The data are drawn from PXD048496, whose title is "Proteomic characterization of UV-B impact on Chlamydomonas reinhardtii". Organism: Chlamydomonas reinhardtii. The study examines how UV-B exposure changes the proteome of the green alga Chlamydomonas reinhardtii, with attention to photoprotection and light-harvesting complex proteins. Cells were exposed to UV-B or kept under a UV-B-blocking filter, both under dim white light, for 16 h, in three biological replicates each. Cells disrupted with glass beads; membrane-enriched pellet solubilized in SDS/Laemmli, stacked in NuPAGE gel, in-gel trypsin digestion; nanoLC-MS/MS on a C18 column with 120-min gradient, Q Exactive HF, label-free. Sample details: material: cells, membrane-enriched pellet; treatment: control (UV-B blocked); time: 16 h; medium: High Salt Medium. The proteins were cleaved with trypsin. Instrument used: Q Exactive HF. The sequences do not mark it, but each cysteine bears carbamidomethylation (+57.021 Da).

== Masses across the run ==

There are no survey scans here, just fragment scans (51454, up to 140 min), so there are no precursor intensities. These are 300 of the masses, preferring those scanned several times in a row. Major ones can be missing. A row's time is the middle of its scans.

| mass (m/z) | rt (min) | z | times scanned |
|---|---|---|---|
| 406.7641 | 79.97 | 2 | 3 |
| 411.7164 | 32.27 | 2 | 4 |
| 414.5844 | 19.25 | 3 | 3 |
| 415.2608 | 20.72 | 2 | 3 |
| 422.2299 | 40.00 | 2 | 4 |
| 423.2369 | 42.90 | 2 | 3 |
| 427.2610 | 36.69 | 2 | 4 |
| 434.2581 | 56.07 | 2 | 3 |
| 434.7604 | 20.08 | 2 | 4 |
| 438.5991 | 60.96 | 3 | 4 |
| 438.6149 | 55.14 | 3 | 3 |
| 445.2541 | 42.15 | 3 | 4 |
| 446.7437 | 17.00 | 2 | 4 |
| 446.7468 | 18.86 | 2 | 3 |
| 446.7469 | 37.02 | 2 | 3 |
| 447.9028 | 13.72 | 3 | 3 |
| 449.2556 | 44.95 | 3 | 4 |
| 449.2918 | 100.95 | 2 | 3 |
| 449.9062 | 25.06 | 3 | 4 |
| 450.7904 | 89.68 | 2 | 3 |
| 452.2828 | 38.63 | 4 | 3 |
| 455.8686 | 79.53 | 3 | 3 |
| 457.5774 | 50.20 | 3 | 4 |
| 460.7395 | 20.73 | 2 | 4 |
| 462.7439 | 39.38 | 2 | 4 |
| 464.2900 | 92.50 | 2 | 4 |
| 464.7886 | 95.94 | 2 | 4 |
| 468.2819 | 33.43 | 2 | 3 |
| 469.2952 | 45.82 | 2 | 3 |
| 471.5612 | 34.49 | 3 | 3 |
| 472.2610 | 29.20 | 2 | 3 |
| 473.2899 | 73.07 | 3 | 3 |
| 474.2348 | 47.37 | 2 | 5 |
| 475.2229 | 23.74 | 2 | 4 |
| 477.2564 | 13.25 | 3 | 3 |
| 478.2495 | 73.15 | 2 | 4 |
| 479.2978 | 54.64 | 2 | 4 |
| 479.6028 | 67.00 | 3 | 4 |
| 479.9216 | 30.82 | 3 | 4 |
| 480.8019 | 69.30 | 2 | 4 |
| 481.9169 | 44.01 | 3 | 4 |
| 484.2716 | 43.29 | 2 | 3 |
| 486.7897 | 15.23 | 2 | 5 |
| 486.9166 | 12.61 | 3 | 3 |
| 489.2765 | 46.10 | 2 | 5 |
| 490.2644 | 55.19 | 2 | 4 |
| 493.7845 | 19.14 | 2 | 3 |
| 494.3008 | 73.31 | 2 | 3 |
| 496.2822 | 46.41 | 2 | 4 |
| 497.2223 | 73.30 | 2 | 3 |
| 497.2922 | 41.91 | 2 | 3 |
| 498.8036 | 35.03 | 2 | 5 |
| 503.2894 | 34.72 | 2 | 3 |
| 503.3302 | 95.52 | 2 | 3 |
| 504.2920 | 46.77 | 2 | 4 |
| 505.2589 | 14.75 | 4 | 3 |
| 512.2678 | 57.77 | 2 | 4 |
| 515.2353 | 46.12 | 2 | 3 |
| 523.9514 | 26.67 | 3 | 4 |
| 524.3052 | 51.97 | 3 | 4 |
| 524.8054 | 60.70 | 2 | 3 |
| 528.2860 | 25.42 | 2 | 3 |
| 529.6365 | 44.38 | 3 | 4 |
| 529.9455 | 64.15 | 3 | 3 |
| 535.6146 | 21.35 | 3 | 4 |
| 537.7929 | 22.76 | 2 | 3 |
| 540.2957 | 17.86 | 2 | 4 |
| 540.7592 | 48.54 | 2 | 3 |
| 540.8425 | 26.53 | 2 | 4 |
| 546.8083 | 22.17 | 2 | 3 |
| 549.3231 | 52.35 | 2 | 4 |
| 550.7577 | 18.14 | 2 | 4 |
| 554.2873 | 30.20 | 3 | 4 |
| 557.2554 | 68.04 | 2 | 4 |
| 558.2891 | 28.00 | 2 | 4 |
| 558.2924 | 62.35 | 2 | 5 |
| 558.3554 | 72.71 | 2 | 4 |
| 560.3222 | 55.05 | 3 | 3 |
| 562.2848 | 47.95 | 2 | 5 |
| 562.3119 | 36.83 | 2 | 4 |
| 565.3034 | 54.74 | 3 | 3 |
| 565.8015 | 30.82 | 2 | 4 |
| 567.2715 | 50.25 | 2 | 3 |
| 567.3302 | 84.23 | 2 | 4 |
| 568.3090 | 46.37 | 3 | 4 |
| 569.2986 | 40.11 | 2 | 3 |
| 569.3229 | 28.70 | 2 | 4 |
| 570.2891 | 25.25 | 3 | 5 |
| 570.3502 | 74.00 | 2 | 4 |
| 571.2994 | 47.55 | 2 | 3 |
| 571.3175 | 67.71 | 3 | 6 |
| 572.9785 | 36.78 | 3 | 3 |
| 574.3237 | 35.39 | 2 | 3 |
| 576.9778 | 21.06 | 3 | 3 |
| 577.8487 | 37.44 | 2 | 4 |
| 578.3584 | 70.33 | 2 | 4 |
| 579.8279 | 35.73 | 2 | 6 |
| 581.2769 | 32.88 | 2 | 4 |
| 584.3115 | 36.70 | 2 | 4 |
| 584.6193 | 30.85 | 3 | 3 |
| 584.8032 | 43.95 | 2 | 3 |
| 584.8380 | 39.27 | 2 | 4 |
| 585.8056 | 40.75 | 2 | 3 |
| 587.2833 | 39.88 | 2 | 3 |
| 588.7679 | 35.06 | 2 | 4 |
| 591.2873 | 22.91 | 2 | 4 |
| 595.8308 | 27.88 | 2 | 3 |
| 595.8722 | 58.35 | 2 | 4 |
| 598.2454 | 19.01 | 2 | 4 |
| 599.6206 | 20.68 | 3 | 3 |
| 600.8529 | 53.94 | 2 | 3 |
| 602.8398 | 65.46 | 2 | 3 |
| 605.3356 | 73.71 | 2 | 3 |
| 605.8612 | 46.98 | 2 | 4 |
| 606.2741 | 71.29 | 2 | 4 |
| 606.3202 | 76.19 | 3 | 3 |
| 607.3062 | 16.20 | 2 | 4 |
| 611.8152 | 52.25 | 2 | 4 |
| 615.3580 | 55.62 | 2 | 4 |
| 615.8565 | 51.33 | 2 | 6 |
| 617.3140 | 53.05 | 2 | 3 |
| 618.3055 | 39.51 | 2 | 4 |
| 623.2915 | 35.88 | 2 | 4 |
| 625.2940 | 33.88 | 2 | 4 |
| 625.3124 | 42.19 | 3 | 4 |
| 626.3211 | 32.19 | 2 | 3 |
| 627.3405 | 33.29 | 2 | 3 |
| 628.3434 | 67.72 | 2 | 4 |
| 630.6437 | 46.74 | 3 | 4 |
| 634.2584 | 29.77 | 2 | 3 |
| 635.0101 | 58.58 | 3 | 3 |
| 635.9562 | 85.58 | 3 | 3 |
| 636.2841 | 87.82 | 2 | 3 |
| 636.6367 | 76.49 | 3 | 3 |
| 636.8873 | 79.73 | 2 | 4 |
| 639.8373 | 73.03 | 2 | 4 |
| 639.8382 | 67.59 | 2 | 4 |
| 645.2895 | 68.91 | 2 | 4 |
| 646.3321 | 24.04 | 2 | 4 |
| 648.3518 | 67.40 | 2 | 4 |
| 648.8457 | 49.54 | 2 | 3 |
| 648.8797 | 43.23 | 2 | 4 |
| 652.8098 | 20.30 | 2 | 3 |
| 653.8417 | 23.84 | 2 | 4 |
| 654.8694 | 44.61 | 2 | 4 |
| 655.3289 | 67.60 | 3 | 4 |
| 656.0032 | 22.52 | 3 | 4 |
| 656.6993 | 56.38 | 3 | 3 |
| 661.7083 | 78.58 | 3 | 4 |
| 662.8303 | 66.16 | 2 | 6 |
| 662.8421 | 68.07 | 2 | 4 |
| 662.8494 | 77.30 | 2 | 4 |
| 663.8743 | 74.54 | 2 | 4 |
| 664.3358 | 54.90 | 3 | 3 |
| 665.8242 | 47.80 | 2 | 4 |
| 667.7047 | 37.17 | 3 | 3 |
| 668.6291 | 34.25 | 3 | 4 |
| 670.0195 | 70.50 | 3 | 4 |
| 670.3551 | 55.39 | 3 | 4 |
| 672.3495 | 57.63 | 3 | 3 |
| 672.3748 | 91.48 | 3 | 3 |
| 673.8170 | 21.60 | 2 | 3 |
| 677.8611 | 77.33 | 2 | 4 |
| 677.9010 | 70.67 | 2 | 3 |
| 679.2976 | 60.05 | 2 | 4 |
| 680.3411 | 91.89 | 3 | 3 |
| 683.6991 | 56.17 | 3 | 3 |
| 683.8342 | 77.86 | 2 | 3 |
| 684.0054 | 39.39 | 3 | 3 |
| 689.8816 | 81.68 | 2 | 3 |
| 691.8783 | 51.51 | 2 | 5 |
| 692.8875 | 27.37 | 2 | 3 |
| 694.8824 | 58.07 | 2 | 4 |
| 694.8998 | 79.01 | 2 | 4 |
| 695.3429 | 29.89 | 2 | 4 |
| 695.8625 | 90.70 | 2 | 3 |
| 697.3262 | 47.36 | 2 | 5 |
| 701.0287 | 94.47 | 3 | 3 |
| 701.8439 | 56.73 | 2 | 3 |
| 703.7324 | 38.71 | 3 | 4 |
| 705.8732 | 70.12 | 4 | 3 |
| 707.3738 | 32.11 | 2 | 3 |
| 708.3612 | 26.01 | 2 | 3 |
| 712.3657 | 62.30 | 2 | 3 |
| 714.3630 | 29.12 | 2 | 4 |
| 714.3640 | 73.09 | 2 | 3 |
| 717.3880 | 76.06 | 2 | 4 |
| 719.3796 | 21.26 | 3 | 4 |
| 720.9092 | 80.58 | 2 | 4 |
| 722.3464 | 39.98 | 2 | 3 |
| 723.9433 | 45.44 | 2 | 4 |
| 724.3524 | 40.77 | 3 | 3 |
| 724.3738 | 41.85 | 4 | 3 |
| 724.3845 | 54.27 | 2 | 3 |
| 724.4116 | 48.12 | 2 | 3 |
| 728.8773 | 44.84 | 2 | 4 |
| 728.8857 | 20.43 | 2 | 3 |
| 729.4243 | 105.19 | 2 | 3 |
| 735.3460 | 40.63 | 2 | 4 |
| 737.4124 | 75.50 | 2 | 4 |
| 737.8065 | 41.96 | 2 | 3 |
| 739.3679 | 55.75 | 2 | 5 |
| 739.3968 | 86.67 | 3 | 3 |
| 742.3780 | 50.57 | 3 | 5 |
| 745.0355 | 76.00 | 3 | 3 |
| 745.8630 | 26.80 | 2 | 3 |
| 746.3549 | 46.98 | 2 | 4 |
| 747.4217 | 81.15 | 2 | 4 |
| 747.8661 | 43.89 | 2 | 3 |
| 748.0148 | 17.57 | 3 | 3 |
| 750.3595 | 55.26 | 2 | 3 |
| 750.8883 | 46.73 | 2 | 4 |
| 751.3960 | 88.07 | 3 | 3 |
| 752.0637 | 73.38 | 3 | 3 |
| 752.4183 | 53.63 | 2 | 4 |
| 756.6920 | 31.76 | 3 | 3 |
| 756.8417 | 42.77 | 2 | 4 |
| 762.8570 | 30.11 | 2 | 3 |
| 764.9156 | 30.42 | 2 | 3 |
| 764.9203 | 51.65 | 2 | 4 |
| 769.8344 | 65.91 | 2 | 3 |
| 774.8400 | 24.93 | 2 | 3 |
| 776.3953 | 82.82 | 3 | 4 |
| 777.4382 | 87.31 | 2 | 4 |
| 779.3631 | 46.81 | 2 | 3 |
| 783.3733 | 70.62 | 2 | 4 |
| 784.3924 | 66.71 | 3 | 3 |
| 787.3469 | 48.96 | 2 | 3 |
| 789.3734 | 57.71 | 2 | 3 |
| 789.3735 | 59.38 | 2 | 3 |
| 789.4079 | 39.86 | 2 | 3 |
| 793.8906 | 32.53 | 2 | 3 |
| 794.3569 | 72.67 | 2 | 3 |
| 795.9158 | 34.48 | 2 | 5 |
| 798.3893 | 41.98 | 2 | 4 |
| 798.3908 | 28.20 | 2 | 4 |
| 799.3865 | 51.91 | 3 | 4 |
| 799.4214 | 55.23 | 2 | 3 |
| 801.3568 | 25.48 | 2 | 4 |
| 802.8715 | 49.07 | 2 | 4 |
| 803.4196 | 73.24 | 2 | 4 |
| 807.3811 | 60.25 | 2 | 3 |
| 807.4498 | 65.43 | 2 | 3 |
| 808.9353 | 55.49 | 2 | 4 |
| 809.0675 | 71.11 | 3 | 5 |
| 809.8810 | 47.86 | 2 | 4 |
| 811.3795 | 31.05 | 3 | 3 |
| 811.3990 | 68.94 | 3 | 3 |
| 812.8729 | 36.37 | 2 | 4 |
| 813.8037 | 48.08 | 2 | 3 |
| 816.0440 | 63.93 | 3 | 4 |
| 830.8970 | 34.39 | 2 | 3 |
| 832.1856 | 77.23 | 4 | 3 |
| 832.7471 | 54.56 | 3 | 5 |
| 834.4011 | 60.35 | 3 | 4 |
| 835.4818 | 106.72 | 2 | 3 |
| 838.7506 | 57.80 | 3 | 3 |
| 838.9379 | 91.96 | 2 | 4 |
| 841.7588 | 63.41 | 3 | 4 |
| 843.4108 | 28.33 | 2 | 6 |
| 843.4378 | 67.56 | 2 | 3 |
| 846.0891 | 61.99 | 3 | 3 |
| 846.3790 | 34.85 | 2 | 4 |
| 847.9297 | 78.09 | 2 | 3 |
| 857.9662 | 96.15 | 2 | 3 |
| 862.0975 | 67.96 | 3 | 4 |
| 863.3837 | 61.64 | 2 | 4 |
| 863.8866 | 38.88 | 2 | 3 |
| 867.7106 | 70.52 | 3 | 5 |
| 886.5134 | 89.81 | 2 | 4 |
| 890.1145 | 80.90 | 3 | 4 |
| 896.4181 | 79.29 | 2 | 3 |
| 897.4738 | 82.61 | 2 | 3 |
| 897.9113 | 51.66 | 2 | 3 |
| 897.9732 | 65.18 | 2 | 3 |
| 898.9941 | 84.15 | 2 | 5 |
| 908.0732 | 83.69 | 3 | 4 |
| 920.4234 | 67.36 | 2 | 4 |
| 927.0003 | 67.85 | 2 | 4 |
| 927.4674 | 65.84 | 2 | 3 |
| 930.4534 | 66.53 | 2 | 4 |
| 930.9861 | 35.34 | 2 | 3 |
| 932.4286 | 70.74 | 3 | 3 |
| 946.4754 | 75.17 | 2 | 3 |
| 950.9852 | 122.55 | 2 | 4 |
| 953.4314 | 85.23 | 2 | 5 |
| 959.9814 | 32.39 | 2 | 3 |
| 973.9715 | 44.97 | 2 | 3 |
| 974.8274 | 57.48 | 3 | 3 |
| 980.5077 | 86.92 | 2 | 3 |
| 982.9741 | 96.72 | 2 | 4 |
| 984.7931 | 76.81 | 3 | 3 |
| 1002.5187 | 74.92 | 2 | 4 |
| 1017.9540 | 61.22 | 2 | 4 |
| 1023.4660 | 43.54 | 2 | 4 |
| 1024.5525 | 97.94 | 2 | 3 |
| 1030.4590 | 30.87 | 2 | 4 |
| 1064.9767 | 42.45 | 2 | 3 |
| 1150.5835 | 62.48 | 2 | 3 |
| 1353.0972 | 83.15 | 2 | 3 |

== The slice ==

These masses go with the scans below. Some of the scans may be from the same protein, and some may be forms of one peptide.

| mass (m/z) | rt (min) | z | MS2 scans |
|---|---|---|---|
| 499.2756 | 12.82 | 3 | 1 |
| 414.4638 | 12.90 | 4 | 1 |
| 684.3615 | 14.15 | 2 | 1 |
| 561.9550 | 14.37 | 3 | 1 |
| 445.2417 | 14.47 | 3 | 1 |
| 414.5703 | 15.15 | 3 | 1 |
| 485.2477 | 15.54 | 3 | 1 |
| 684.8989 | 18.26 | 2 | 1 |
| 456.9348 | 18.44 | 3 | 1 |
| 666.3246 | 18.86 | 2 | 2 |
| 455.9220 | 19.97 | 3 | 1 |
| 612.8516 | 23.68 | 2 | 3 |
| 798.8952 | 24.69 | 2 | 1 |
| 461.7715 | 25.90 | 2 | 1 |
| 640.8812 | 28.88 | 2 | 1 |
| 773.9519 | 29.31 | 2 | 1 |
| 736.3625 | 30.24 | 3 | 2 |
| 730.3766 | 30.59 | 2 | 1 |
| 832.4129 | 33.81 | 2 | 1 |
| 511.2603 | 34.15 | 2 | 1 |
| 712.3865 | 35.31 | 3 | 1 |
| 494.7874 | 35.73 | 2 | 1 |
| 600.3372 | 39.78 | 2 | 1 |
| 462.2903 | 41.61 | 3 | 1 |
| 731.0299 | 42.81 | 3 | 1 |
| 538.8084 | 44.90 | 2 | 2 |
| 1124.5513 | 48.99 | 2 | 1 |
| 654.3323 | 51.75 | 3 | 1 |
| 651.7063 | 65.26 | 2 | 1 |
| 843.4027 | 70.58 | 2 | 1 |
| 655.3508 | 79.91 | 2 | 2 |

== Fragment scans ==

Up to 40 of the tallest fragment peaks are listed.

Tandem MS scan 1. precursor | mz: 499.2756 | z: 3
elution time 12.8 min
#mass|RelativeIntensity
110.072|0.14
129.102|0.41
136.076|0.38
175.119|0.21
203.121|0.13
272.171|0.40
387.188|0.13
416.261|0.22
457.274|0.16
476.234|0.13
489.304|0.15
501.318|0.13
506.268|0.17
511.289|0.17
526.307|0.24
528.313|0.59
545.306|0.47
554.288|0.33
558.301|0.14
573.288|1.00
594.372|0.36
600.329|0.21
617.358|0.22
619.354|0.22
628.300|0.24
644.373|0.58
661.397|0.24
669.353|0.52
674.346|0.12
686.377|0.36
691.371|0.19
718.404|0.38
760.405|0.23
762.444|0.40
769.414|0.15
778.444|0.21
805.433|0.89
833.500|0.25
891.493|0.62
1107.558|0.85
Top hit: KLSQAYSTQQLTK (near certain)
From: Uncharacterized membrane protein ycf78 (ycf78, P36495)
Identified fragments: {"129.10": "y1-H2O", "136.08": "immonium Y", "457.27": "b4", "476.23": "y8-NH3++", "489.30": "y4", "511.29": "b5-NH3", "528.31": "b5", "600.33": "y5-NH3", "617.36": "y5", "674.35": "b6-NH3", "691.37": "b6", "718.40": "y6", "760.41": "b7-H2O", "805.43": "y7"}

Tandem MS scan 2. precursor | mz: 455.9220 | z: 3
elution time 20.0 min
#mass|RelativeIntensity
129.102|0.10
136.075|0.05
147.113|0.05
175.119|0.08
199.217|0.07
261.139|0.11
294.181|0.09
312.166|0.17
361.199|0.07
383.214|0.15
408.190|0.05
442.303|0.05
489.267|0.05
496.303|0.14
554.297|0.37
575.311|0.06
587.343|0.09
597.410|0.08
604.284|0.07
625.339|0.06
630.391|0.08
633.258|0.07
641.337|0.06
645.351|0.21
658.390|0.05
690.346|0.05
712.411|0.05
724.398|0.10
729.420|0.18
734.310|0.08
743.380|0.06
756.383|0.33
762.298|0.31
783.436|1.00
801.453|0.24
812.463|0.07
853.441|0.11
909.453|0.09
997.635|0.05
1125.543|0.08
Top hit: KLTVGNQAPYFK (very likely)
From: Uncharacterized membrane protein ycf78 (ycf78, P36495)
Identified fragments: {"129.10": "y1-H2O", "136.08": "immonium Y", "147.11": "y1", "294.18": "y2", "442.30": "b4", "554.30": "y4", "625.34": "y5", "724.40": "b7-NH3", "812.46": "b8"}

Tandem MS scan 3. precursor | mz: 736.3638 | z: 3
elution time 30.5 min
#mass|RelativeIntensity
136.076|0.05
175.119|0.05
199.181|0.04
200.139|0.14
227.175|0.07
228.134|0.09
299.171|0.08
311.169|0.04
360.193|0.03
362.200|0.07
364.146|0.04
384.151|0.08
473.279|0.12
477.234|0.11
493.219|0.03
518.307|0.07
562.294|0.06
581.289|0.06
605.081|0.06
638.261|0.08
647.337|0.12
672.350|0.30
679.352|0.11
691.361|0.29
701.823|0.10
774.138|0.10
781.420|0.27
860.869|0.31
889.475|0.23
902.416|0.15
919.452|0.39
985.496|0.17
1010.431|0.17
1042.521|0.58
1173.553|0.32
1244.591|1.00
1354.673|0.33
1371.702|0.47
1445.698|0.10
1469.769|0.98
Top hit: ILVM(ox)PSNQQNFNNTLDNTK (very likely)
From: Uncharacterized membrane protein ycf78 (ycf78, P36495)
Identified fragments: {"199.18": "a2", "227.18": "b2", "362.20": "y3", "473.28": "b4", "477.23": "y4", "691.36": "y6", "902.42": "y8-NH3", "919.45": "y8"}

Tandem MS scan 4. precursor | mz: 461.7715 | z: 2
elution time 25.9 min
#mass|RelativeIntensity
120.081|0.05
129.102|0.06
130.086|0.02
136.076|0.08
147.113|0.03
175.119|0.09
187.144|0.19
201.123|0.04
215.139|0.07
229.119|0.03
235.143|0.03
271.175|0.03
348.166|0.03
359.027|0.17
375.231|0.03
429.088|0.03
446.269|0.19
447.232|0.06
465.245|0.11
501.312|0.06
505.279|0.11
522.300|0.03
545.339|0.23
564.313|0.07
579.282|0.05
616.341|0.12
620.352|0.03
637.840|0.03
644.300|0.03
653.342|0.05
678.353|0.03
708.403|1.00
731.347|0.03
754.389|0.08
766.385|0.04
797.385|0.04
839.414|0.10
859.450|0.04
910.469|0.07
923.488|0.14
Top hit: TLYVASLR (near certain)
From: Uncharacterized membrane protein ycf78 (ycf78, P36495)
Identified fragments: {"136.08": "immonium Y", "175.12": "y1", "187.14": "a2", "201.12": "internal-SL", "215.14": "b2", "271.18": "y2-NH3", "375.23": "y3", "446.27": "y4", "545.34": "y5", "708.40": "y6"}

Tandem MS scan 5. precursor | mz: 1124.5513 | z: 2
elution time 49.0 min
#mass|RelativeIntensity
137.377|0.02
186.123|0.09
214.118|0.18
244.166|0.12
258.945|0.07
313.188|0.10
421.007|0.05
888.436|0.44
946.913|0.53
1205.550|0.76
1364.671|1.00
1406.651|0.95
Top hit: NVVESTLTSLNSDGEAATSQPK (toss-up)
From: Uncharacterized membrane protein ycf78 (ycf78, P36495), if the peptide is right
Identified fragments: {"186.12": "a2", "214.12": "b2", "244.17": "y2", "313.19": "b3", "888.44": "y9"}

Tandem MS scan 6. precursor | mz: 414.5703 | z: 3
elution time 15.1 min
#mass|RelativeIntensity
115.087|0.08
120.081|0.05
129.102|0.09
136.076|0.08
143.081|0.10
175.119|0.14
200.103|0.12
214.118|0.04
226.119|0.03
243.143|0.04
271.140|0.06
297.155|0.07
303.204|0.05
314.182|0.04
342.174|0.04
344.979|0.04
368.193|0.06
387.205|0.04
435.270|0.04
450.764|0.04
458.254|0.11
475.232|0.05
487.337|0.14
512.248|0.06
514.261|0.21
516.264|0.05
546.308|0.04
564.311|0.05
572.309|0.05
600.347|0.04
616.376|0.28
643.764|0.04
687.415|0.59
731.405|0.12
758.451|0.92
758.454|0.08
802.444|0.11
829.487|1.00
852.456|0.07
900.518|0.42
Top hit: AAGAAAAAAEALKR (near certain)
From: Uncharacterized protein (CHLRE_01g012350v5, A0A2K3E5I9)
Identified fragments: {"115.09": "a2", "143.08": "b2", "175.12": "y1", "200.10": "b3", "214.12": "internal-AAA", "243.14": "a4", "271.14": "b4", "314.18": "a5", "342.17": "b5", "450.76": "y9++", "487.34": "y4", "616.38": "y5", "687.42": "y6", "758.45": "y7", "829.49": "y8", "900.52": "y9"}

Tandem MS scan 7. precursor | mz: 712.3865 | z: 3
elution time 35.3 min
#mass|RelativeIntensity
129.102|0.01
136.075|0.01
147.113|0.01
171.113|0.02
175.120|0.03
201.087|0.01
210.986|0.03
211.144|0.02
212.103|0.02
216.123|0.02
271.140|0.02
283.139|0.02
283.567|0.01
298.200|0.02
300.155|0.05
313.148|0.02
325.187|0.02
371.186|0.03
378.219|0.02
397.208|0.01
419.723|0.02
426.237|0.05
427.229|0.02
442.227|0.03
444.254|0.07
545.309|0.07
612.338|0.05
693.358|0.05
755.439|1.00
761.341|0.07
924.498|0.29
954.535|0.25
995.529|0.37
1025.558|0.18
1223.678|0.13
Top hit: VAEVAAAGGSSPLAAQPLTPATR (very likely)
From: Uncharacterized protein (CHLRE_01g012350v5, A0A2K3E5I9)
Identified fragments: {"171.11": "b2", "175.12": "y1", "201.09": "internal-AE", "211.14": "internal-PL", "271.14": "internal-AAQ", "300.16": "b3", "378.22": "y7++", "427.23": "y4-NH3", "444.25": "y4", "545.31": "y5", "612.34": "b7", "755.44": "y7", "954.54": "y9", "1025.56": "y10"}

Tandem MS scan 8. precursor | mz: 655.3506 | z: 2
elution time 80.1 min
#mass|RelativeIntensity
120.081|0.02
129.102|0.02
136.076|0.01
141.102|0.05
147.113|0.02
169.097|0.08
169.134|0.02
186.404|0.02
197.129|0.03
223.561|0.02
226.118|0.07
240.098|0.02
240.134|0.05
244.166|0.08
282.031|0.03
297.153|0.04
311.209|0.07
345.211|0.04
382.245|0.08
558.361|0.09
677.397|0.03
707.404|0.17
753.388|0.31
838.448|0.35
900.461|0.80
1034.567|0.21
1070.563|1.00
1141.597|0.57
Top hit: APAGLFGGFFTPK (near certain)
From: NAD(P)-binding domain-containing protein (CHLRE_06g269050v5, A0A2K3DN68)
Identified fragments: {"120.08": "immonium F", "129.10": "y1-H2O", "141.10": "a2", "147.11": "y1", "169.10": "b2", "226.12": "internal-PAG", "240.13": "b3", "244.17": "y2", "297.15": "b4", "345.21": "y3", "753.39": "y7", "900.46": "y8", "1070.56": "y10", "1141.60": "y11"}

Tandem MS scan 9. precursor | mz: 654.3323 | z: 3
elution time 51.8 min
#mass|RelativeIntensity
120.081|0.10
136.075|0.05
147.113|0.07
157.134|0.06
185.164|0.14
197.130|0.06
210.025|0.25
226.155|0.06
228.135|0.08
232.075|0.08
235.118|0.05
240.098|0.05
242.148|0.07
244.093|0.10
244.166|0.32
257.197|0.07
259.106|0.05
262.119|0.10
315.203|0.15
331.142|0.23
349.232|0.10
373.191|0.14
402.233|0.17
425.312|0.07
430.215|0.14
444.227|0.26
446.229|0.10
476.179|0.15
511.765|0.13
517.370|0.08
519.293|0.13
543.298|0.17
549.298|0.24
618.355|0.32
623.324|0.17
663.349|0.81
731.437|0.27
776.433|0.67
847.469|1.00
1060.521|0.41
Top hit: IVCAVGAAEDQALNFSAPK (near certain)
From: NAD(P)-binding domain-containing protein (CHLRE_06g269050v5, A0A2K3DN68)
Identified fragments: {"120.08": "immonium F", "147.11": "y1", "185.16": "a2", "226.16": "y2-H2O", "228.14": "internal-LN", "232.08": "internal-CA", "244.09": "internal-DQ", "244.17": "y2", "262.12": "internal-NF", "315.20": "y3", "331.14": "internal-VCA", "373.19": "b3", "402.23": "y4", "430.22": "internal-VCAV", "444.23": "b4", "543.30": "b5", "549.30": "y5", "663.35": "y6", "776.43": "y7", "847.47": "y8"}

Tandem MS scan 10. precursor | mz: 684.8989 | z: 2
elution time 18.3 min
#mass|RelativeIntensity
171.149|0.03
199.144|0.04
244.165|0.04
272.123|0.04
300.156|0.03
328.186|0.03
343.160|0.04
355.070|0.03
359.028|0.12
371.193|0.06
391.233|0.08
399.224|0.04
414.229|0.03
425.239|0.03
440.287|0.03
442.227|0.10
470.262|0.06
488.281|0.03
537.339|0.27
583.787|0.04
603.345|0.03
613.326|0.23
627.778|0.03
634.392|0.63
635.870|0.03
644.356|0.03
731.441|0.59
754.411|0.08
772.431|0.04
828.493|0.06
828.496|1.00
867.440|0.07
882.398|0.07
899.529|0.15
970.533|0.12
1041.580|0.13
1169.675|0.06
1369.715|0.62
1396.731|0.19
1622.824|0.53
Top hit: VVEAAAPPPPPVPK (near certain)
From: NAD(P)-binding domain-containing protein (CHLRE_06g269050v5, A0A2K3DN68)
Identified fragments: {"171.15": "a2", "199.14": "b2", "244.17": "y2", "272.12": "internal-EAA", "300.16": "internal-VEA", "328.19": "b3", "343.16": "internal-EAAA", "371.19": "internal-VEAA", "391.23": "internal-PPPV", "399.22": "b4", "440.29": "y4", "470.26": "b5", "537.34": "y5", "634.39": "y6", "731.44": "y7", "828.50": "y8", "899.53": "y9"}

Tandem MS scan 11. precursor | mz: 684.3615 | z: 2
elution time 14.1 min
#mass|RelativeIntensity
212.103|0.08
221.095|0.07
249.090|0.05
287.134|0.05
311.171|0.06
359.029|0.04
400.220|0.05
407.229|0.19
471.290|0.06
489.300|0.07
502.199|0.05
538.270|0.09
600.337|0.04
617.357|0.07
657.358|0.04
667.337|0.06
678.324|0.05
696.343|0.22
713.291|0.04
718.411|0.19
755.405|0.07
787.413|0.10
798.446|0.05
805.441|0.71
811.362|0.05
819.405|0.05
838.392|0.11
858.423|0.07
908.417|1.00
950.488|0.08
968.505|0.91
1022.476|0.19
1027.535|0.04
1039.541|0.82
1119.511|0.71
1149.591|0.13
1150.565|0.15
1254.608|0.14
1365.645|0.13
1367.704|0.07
Compared with scan 1, this peptide measures about 128.10 Da lighter. The peaks in common include scan 1's y4, y5, y6 and y7. Shifted by that mass: that scan's b5 to 400.22 (b4 here).
Top hit: LSQAYSTQQLTK (near certain)
From: Uncharacterized membrane protein ycf78 (ycf78, P36495)
Identified fragments: {"287.13": "internal-SQA", "311.17": "b3-H2O", "400.22": "b4", "471.29": "y4-H2O", "489.30": "y4", "600.34": "y5-NH3", "617.36": "y5", "718.41": "y6", "805.44": "y7", "950.49": "y8-H2O", "968.51": "y8", "1039.54": "y9", "1149.59": "y10-H2O", "1150.57": "y10-NH3"}

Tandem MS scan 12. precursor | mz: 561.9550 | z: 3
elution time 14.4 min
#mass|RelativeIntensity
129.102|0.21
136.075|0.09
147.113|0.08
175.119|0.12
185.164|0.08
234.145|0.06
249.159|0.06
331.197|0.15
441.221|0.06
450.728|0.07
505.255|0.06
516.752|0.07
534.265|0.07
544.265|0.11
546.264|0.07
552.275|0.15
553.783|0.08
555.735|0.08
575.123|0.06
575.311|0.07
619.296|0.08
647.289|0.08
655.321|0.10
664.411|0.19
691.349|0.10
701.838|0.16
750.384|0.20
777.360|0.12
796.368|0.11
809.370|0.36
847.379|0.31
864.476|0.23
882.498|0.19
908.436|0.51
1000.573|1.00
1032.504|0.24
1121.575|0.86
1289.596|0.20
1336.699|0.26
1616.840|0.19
Top hit: LAPLDAAGKGAEEEGAGK (very likely)
From: Uncharacterized protein (CHLRE_01g012350v5, A0A2K3E5I9)
Identified fragments: {"129.10": "y1-H2O", "147.11": "y1", "516.75": "y11++", "552.28": "y12++", "701.84": "y15++", "750.38": "y16++", "847.38": "y9", "1032.50": "y11", "1289.60": "y14"}

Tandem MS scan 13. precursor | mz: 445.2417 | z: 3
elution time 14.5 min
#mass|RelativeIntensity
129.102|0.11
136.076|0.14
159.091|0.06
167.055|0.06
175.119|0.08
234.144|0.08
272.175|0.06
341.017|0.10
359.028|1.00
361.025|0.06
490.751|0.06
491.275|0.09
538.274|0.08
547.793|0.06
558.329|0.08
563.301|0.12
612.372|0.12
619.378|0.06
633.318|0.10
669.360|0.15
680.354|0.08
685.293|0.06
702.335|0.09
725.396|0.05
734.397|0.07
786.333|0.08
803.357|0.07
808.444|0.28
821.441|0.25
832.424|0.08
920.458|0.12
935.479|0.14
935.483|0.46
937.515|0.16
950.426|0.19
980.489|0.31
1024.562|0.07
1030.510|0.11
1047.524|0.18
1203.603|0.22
Top hit: VWLNSDKGSISK (very likely)
From: Uncharacterized membrane protein ycf78 (ycf78, P36495)
Identified fragments: {"129.10": "y1-H2O", "159.09": "immonium W", "234.14": "y2", "491.28": "y5", "619.38": "y6", "734.40": "y7", "821.44": "y8", "935.48": "y9"}

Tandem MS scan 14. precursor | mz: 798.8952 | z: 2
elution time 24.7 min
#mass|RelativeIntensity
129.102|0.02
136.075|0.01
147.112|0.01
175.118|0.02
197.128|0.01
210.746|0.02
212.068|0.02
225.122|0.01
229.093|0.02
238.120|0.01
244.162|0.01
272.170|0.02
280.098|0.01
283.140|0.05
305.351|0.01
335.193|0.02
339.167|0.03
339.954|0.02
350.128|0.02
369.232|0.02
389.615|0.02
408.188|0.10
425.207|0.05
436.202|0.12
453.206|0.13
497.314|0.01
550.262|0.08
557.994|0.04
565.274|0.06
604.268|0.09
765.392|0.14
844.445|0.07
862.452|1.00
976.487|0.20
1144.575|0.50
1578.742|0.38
Top hit: (pyro)-QLNNPANPSLETSTK (near certain)
From: Uncharacterized membrane protein ycf78 (ycf78, P36495)
Identified fragments: {"129.10": "y1-H2O", "147.11": "y1", "197.13": "a2", "225.12": "b2", "229.09": "internal-NN", "283.14": "internal-NPA", "335.19": "y3", "339.17": "b3", "453.21": "b4", "550.26": "b5", "565.27": "y5", "604.27": "b6-NH3", "765.39": "y7", "844.45": "y8-H2O", "862.45": "y8", "976.49": "y9", "1144.58": "y11"}

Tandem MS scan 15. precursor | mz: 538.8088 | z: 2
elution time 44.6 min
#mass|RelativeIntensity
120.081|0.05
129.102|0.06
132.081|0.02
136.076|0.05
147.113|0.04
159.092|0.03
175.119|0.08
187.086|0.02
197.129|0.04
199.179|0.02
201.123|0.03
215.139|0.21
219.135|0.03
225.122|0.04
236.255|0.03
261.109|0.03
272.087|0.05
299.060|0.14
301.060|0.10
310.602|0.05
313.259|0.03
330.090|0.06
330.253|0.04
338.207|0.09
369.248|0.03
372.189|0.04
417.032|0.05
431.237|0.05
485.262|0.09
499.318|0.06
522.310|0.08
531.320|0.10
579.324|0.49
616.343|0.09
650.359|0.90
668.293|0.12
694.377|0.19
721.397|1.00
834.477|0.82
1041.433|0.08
Top hit: ELLAAGFTVR (near certain)
From: NAD(P)-binding domain-containing protein (CHLRE_06g269050v5, A0A2K3DN68)
Identified fragments: {"120.08": "immonium F", "175.12": "y1", "201.12": "internal-TV", "215.14": "a2", "225.12": "b2-H2O", "338.21": "b3-H2O", "369.25": "internal-LLAA", "579.32": "y5", "650.36": "y6", "721.40": "y7", "834.48": "y8"}

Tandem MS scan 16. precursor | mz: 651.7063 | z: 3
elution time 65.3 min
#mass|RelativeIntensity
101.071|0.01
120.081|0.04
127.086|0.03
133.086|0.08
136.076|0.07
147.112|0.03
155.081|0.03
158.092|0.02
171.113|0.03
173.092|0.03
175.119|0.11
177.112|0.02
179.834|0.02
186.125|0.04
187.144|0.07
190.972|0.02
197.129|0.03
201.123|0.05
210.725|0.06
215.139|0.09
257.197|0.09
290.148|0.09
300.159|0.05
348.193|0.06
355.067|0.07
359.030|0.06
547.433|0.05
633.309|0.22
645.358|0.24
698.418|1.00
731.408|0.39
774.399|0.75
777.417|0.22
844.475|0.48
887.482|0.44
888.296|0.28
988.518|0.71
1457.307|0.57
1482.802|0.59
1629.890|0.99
Top hit: LTAGKPIQGVTLEELIDR (very likely)
From: Uncharacterized protein (CHLRE_01g047800v5, A8HN52)
Identified fragments: {"101.07": "immonium Q", "158.09": "y1-NH3", "175.12": "y1", "187.14": "a2", "197.13": "b2-H2O", "215.14": "b2", "290.15": "y2", "645.36": "y5", "774.40": "y6", "887.48": "y7", "988.52": "y8", "1482.80": "y13"}

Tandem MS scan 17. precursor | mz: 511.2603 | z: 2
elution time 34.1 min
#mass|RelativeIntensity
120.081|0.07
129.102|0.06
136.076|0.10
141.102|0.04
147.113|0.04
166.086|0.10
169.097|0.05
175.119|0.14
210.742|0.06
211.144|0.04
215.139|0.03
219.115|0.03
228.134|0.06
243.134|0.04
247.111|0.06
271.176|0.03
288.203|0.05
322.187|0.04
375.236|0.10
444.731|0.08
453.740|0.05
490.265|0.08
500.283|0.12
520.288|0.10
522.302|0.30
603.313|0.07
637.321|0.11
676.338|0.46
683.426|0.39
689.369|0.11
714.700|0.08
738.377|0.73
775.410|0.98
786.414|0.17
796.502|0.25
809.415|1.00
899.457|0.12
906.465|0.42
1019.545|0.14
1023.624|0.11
Top hit: VM(ox)VWDLSR (very likely)
From: Histone-binding protein RBBP4-like N-terminal domain-containing protein (CHLRE_12g523200v5, A8J5R1)
Identified fragments: {"175.12": "y1", "219.12": "a2", "247.11": "b2", "375.24": "y3", "490.27": "y4", "676.34": "y5", "775.41": "y6"}

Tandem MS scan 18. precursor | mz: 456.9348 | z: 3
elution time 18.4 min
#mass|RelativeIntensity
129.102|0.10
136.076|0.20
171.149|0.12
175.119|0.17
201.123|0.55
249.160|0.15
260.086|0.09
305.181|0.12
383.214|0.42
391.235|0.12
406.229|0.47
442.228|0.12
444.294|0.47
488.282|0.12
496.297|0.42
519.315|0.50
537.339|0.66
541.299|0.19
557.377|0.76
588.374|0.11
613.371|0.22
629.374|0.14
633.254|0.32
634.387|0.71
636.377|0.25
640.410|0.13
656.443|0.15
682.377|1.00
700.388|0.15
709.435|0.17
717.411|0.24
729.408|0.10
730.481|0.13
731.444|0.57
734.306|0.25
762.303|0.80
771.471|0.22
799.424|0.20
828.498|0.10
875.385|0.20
The same neutral mass as scan 10, at another charge and at about the same time. Shared peaks include that scan's y5, y6, y7 and y8.
Top hit: VVEAAAPPPPPVPK (very likely)
From: NAD(P)-binding domain-containing protein (CHLRE_06g269050v5, A0A2K3DN68)
Identified fragments: {"129.10": "y1-H2O", "171.15": "a2", "537.34": "y5", "541.30": "b6", "634.39": "y6", "731.44": "y7", "828.50": "y8"}

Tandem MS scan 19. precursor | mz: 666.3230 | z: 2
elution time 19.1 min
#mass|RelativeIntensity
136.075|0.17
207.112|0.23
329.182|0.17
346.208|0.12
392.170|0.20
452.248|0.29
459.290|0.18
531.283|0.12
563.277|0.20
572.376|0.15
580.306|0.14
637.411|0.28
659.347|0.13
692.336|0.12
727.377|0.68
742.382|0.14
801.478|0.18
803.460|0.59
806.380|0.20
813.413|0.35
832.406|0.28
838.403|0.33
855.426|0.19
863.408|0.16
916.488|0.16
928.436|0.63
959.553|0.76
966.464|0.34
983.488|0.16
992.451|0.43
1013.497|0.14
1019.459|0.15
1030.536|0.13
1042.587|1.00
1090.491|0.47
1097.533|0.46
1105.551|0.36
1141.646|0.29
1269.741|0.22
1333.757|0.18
Top hit: AYNQQFQGTFK (near certain)
From: Uncharacterized membrane protein ycf78 (ycf78, P36495)
Identified fragments: {"136.08": "immonium Y", "207.11": "a2", "452.25": "y4", "563.28": "y5-NH3", "580.31": "y5", "727.38": "y6", "838.40": "y7-NH3", "855.43": "y7", "966.46": "y8-NH3", "983.49": "y8", "1097.53": "y9"}

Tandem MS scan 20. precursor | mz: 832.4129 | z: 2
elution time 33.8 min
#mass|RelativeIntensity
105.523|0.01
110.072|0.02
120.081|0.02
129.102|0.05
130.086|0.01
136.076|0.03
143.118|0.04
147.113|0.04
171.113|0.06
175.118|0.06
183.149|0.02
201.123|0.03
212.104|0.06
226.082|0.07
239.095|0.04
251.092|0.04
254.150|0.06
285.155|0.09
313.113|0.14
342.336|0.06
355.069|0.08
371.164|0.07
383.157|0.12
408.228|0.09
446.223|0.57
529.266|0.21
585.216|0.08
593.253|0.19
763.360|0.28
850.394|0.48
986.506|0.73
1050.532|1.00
Top hit: AVNESISLSGIM(ox)PSDK (near certain)
From: Uncharacterized membrane protein ycf78 (ycf78, P36495)
Identified fragments: {"129.10": "y1-H2O", "130.09": "y1-NH3", "143.12": "a2", "147.11": "y1", "171.11": "b2", "201.12": "internal-SI", "285.16": "b3", "446.22": "y4", "593.25": "y5", "763.36": "y7", "850.39": "y8", "986.51": "y10-CH4SO"}

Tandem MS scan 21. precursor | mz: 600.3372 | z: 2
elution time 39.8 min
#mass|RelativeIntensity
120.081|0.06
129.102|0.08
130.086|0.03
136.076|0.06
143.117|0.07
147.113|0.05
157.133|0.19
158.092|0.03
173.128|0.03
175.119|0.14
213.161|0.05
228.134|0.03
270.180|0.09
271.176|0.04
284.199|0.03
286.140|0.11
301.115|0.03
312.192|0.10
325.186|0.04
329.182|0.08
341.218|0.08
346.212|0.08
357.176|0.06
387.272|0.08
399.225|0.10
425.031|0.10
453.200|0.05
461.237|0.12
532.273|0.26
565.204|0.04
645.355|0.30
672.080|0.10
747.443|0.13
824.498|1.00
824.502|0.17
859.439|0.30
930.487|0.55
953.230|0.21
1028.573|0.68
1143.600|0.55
Top hit: GLVADVIADQAK (near certain)
From: Uncharacterized protein (CHLRE_01g012350v5, A0A2K3E5I9)
Identified fragments: {"129.10": "y1-H2O", "130.09": "y1-NH3", "143.12": "a2", "147.11": "y1", "270.18": "b3", "284.20": "internal-LVA", "286.14": "internal-VAD", "329.18": "y3-NH3", "341.22": "b4", "346.21": "y3", "399.23": "internal-LVAD", "461.24": "y4", "532.27": "y5", "645.36": "y6", "930.49": "y9"}

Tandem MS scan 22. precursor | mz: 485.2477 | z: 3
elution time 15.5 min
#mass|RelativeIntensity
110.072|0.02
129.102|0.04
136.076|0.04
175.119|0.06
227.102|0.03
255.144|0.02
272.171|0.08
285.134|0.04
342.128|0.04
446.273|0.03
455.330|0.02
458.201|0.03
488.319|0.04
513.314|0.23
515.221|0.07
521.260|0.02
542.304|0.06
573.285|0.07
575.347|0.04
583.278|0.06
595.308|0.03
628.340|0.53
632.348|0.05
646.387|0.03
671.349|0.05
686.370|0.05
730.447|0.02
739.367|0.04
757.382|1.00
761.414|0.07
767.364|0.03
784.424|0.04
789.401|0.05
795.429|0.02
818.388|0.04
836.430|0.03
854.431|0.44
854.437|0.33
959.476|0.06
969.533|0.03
Top hit: GNYTEKDASSLIR (very likely)
From: Protein kinase domain-containing protein (CHLRE_10g457700v5, A0A2K3DBM5)
Identified fragments: {"136.08": "immonium Y", "175.12": "y1", "488.32": "y4", "575.35": "y5", "646.39": "y6", "761.41": "y7"}

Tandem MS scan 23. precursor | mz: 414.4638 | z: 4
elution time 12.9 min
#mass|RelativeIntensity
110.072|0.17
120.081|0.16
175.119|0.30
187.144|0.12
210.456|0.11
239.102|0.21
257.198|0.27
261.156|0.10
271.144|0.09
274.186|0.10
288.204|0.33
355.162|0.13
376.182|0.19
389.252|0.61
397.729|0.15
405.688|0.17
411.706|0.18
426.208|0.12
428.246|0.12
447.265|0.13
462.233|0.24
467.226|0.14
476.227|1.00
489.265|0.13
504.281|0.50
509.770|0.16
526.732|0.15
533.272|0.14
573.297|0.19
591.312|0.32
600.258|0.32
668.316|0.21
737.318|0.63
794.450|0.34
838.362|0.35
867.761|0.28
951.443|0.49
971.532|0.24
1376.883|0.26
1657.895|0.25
Top hit: ITHCRPGELSDTLR (near certain)
From: PSP proline-rich domain-containing protein (CHLRE_12g514450v5, A0A2K3D3M7)
Identified fragments: {"110.07": "immonium H", "175.12": "y1", "187.14": "a2", "288.20": "y2", "389.25": "y3", "411.71": "b7++", "467.23": "b8-H2O++", "476.23": "b8++", "504.28": "y4", "573.30": "y5-H2O", "591.31": "y5", "951.44": "b8"}

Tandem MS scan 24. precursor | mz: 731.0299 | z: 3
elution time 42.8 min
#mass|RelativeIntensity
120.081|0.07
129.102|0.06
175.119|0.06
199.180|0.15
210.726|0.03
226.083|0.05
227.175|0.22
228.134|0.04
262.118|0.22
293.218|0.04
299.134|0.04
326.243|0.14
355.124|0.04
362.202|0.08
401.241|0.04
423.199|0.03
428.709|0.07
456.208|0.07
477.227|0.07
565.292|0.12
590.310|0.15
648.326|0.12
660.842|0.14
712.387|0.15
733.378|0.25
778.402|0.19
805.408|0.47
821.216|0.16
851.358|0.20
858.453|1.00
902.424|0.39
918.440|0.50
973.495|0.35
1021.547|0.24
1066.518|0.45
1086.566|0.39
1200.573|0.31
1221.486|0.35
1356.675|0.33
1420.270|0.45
Against scan 3, the neutral mass is about 16.00 Da lighter. The peaks in common include scan 3's b2, y3 and y4.
Top hit: ILVMPSNQQNFNNTLDNTK (very likely)
From: Uncharacterized membrane protein ycf78 (ycf78, P36495)
Identified fragments: {"120.08": "immonium F", "129.10": "y1-H2O", "199.18": "a2", "227.18": "b2", "299.13": "internal-PSN", "326.24": "b3", "362.20": "y3", "477.23": "y4", "590.31": "y5", "805.41": "y7", "902.42": "y8-NH3", "1066.52": "y9"}

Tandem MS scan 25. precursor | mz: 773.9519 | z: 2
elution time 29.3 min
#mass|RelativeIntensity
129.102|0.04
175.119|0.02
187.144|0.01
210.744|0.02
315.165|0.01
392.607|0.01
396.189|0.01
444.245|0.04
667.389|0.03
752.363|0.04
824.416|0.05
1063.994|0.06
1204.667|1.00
Top hit: TIKPGLIYTNSALR (toss-up)
From: Uncharacterized membrane protein ycf78 (ycf78, P36495), if the peptide is right
Identified fragments: {"175.12": "y1", "187.14": "a2", "824.42": "y7", "1204.67": "y11"}

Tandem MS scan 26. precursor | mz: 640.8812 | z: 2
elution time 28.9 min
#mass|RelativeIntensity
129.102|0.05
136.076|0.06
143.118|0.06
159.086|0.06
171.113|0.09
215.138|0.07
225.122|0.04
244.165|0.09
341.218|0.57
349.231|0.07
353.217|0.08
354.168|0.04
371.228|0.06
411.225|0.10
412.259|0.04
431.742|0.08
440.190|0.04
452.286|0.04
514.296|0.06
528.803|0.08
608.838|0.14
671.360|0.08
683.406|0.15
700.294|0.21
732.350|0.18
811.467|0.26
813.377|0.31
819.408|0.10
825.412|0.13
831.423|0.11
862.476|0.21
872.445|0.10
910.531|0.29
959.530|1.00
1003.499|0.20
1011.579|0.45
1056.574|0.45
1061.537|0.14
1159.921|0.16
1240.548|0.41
Top hit: AVVTVQSLAAPPK (near certain)
From: Uncharacterized protein (CHLRE_01g012350v5, A0A2K3E5I9)
Identified fragments: {"129.10": "y1-H2O", "143.12": "a2", "171.11": "b2", "244.17": "y2", "341.22": "y3", "353.22": "b4-H2O", "371.23": "b4", "412.26": "y4", "452.29": "b5-H2O", "683.41": "y7", "811.47": "y8", "910.53": "y9", "1011.58": "y10"}

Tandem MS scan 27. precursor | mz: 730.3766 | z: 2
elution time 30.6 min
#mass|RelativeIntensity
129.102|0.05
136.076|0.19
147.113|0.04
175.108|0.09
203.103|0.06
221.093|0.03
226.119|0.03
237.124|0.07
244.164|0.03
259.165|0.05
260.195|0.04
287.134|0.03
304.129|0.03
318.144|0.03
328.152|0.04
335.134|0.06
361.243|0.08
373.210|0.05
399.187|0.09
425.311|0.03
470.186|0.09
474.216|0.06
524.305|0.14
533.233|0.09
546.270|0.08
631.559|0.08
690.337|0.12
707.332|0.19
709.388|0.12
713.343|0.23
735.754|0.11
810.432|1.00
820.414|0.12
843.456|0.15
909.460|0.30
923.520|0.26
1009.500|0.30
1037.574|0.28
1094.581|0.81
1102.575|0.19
Top hit: TTYGNLTNAYTIK (near certain)
From: Uncharacterized membrane protein ycf78 (ycf78, P36495)
Identified fragments: {"129.10": "y1-H2O", "136.08": "immonium Y", "147.11": "y1", "175.11": "a2", "203.10": "b2", "221.09": "internal-YG", "260.20": "y2", "287.13": "internal-TNA", "335.13": "internal-YGN", "361.24": "y3", "524.31": "y4", "709.39": "y6", "810.43": "y7", "923.52": "y8", "1037.57": "y9", "1094.58": "y10"}

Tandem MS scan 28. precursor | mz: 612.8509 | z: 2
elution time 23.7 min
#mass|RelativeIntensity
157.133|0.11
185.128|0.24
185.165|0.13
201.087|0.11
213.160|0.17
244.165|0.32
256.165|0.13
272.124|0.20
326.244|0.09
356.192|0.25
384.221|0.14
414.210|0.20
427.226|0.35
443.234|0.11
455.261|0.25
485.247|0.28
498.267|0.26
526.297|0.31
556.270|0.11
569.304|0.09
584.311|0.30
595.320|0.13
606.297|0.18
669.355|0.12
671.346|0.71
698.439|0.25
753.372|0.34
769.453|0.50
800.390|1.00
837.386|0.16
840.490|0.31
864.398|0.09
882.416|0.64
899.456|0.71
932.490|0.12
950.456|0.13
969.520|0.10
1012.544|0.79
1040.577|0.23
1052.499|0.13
Top hit: LAAEAAAAAAAVPK (very likely)
From: NAD(P)-binding domain-containing protein (CHLRE_06g269050v5, A0A2K3DN68)
Identified fragments: {"157.13": "a2", "185.13": "b2", "244.17": "y2", "256.17": "b3", "669.36": "b8", "769.45": "y9", "840.49": "y10", "1040.58": "y12"}
Likely also present: LVLVESPTNPR (2+, m/z 612.85): b2 213.16, b3 326.24, y5 584.31, y6 671.35, y7 800.39, y8 899.46, y9 1012.54

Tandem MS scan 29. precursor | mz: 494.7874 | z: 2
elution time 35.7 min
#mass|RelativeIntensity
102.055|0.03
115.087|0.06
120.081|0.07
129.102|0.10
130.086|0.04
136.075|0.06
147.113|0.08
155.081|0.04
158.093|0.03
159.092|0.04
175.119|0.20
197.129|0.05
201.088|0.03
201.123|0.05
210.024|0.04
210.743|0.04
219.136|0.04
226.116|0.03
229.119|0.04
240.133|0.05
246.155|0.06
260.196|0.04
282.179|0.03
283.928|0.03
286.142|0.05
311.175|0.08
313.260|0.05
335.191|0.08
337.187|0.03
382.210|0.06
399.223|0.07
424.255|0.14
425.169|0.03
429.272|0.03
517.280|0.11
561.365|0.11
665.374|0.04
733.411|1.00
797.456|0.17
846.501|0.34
Top hit: AALGDLLTSK (near certain)
From: Uncharacterized protein (CHLRE_01g012350v5, A0A2K3E5I9)
Identified fragments: {"115.09": "a2", "129.10": "y1-H2O", "130.09": "y1-NH3", "147.11": "y1", "201.12": "internal-DL-CO", "229.12": "internal-DL", "286.14": "internal-LGD", "335.19": "y3", "399.22": "internal-LGDL", "561.37": "y5", "733.41": "y7", "846.50": "y8"}

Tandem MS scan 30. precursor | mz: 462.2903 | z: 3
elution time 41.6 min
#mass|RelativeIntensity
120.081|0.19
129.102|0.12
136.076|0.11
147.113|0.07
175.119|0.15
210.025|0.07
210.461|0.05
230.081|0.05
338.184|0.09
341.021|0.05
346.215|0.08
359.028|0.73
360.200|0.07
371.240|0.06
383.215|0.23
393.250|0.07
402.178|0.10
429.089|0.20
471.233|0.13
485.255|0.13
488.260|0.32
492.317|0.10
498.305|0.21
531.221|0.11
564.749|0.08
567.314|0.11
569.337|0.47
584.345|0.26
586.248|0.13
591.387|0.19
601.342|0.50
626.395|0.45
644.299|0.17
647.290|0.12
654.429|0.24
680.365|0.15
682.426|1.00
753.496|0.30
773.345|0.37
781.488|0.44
Top hit: IVKENPIVVFVK (very likely)
From: Uncharacterized protein (CHLRE_01g047800v5, A8HN52)
Identified fragments: {"120.08": "immonium F", "129.10": "y1-H2O", "147.11": "y1", "393.25": "y3", "492.32": "y4", "567.31": "b5-NH3", "584.35": "b5", "591.39": "y5"}
Likely also present: LRLDALVIQQGR (3+, m/z 461.28): y1 175.12, y3 360.20, y4 488.26, b4 498.31, b5 569.34, y5 601.34, b6 682.43

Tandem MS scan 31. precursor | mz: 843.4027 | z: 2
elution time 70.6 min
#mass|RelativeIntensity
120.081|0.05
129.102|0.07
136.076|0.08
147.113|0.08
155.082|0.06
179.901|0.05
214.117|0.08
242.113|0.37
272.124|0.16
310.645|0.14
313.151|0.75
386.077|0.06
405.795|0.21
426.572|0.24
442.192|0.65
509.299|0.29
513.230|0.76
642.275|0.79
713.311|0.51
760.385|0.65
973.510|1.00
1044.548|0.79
Top hit: (fo)-AAAAEAEAAAAAAAEAEAK (toss-up)
From: NAD(P)-binding domain-containing protein (CHLRE_06g269050v5, A0A2K3DN68), if the peptide is right
Identified fragments: {"129.10": "y1-H2O", "147.11": "y1", "214.12": "a3", "242.11": "b3", "272.12": "internal-AAE", "313.15": "b4", "442.19": "b5", "513.23": "b6", "642.28": "b7", "713.31": "b8", "760.39": "y8", "973.51": "y11", "1044.55": "y12"}

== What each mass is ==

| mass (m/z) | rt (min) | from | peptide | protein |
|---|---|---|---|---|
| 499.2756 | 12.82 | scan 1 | KLSQAYSTQQLTK | ycf78 |
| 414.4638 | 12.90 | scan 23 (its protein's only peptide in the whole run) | ITHCRPGELSDTLR | PSP proline-rich domain-containing protein (A0A2K3D3M7) (rests on one peptide) |
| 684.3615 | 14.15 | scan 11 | LSQAYSTQQLTK | ycf78 |
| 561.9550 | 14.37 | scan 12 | LAPLDAAGKGAEEEGAGK | Uncharacterized protein (A0A2K3E5I9) |
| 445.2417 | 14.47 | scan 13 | VWLNSDKGSISK | ycf78 |
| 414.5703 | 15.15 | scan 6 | AAGAAAAAAEALKR | Uncharacterized protein (A0A2K3E5I9) |
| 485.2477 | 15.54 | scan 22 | GNYTEKDASSLIR | Protein kinase domain-containing protein (A0A2K3DBM5) |
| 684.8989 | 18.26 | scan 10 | VVEAAAPPPPPVPK | NAD(P)-binding domain-containing protein (A0A2K3DN68) |
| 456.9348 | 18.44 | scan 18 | VVEAAAPPPPPVPK | NAD(P)-binding domain-containing protein (A0A2K3DN68) |
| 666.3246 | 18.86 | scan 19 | AYNQQFQGTFK | ycf78 |
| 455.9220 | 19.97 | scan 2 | KLTVGNQAPYFK | ycf78 |
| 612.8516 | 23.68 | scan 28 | LAAEAAAAAAAVPK | NAD(P)-binding domain-containing protein (A0A2K3DN68) |
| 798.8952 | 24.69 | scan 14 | (pyro)-QLNNPANPSLETSTK | ycf78 |
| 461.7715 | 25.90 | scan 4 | TLYVASLR | ycf78 |
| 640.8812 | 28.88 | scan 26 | AVVTVQSLAAPPK | Uncharacterized protein (A0A2K3E5I9) |
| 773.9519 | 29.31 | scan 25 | TIKPGLIYTNSALR (uncertain) | ycf78, if the peptide is right |
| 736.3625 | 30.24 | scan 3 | ILVM(ox)PSNQQNFNNTLDNTK | ycf78 |
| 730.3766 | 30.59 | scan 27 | TTYGNLTNAYTIK | ycf78 |
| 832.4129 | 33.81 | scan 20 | AVNESISLSGIM(ox)PSDK | ycf78 |
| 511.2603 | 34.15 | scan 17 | VM(ox)VWDLSR | Histone-binding protein RBBP4-like N-terminal domain-containing protein (A8J5R1) |
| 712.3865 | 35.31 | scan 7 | VAEVAAAGGSSPLAAQPLTPATR | Uncharacterized protein (A0A2K3E5I9) |
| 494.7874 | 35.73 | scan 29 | AALGDLLTSK | Uncharacterized protein (A0A2K3E5I9) |
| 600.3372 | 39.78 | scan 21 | GLVADVIADQAK | Uncharacterized protein (A0A2K3E5I9) |
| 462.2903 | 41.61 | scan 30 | IVKENPIVVFVK | Uncharacterized protein (A8HN52) |
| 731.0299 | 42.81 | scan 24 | ILVMPSNQQNFNNTLDNTK | ycf78 |
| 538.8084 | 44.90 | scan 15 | ELLAAGFTVR | NAD(P)-binding domain-containing protein (A0A2K3DN68) |
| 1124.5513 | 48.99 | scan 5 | NVVESTLTSLNSDGEAATSQPK (uncertain) | ycf78, if the peptide is right |
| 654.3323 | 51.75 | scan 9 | IVCAVGAAEDQALNFSAPK | NAD(P)-binding domain-containing protein (A0A2K3DN68) |
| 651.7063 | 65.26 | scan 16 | LTAGKPIQGVTLEELIDR | Uncharacterized protein (A8HN52) |
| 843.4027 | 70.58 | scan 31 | (fo)-AAAAEAEAAAAAAAEAEAK (only a guess) | NAD(P)-binding domain-containing protein (A0A2K3DN68), if the peptide is right |
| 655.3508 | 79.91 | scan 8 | APAGLFGGFFTPK | NAD(P)-binding domain-containing protein (A0A2K3DN68) |

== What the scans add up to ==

- Scans 1, 2, 3, 4, 11, 13, 14, 19, 20, 24 and 27: 10 peptides of Uncharacterized membrane protein ycf78 (ycf78, P36495). These scans cover residues 449-463, 707-718, 737-744, 756-774, 907-917, 1100-1111, 1136-1151, 1154-1166 and 1967-1979 of its 1995 residues. Scans 5 and 25 may belong here too.
- Scans 6, 7, 12, 21, 26 and 29: 6 peptides of Uncharacterized protein (CHLRE_01g012350v5, A0A2K3E5I9). These scans cover residues 40-51, 600-622, 754-771, 1154-1163, 1262-1275 and 1298-1310 of its 1513 residues.
- Scans 8, 9, 10, 15, 18 and 28: 5 peptides of NAD(P)-binding domain-containing protein (CHLRE_06g269050v5, A0A2K3DN68). These scans cover residues 113-122, 175-193, 525-537, 688-701 and 735-748 of its 898 residues. Scan 31 may belong here too.
- Scans 16 and 30: 2 peptides of Uncharacterized protein (CHLRE_01g047800v5, A8HN52). These scans cover residues 162-191 of its 281 residues.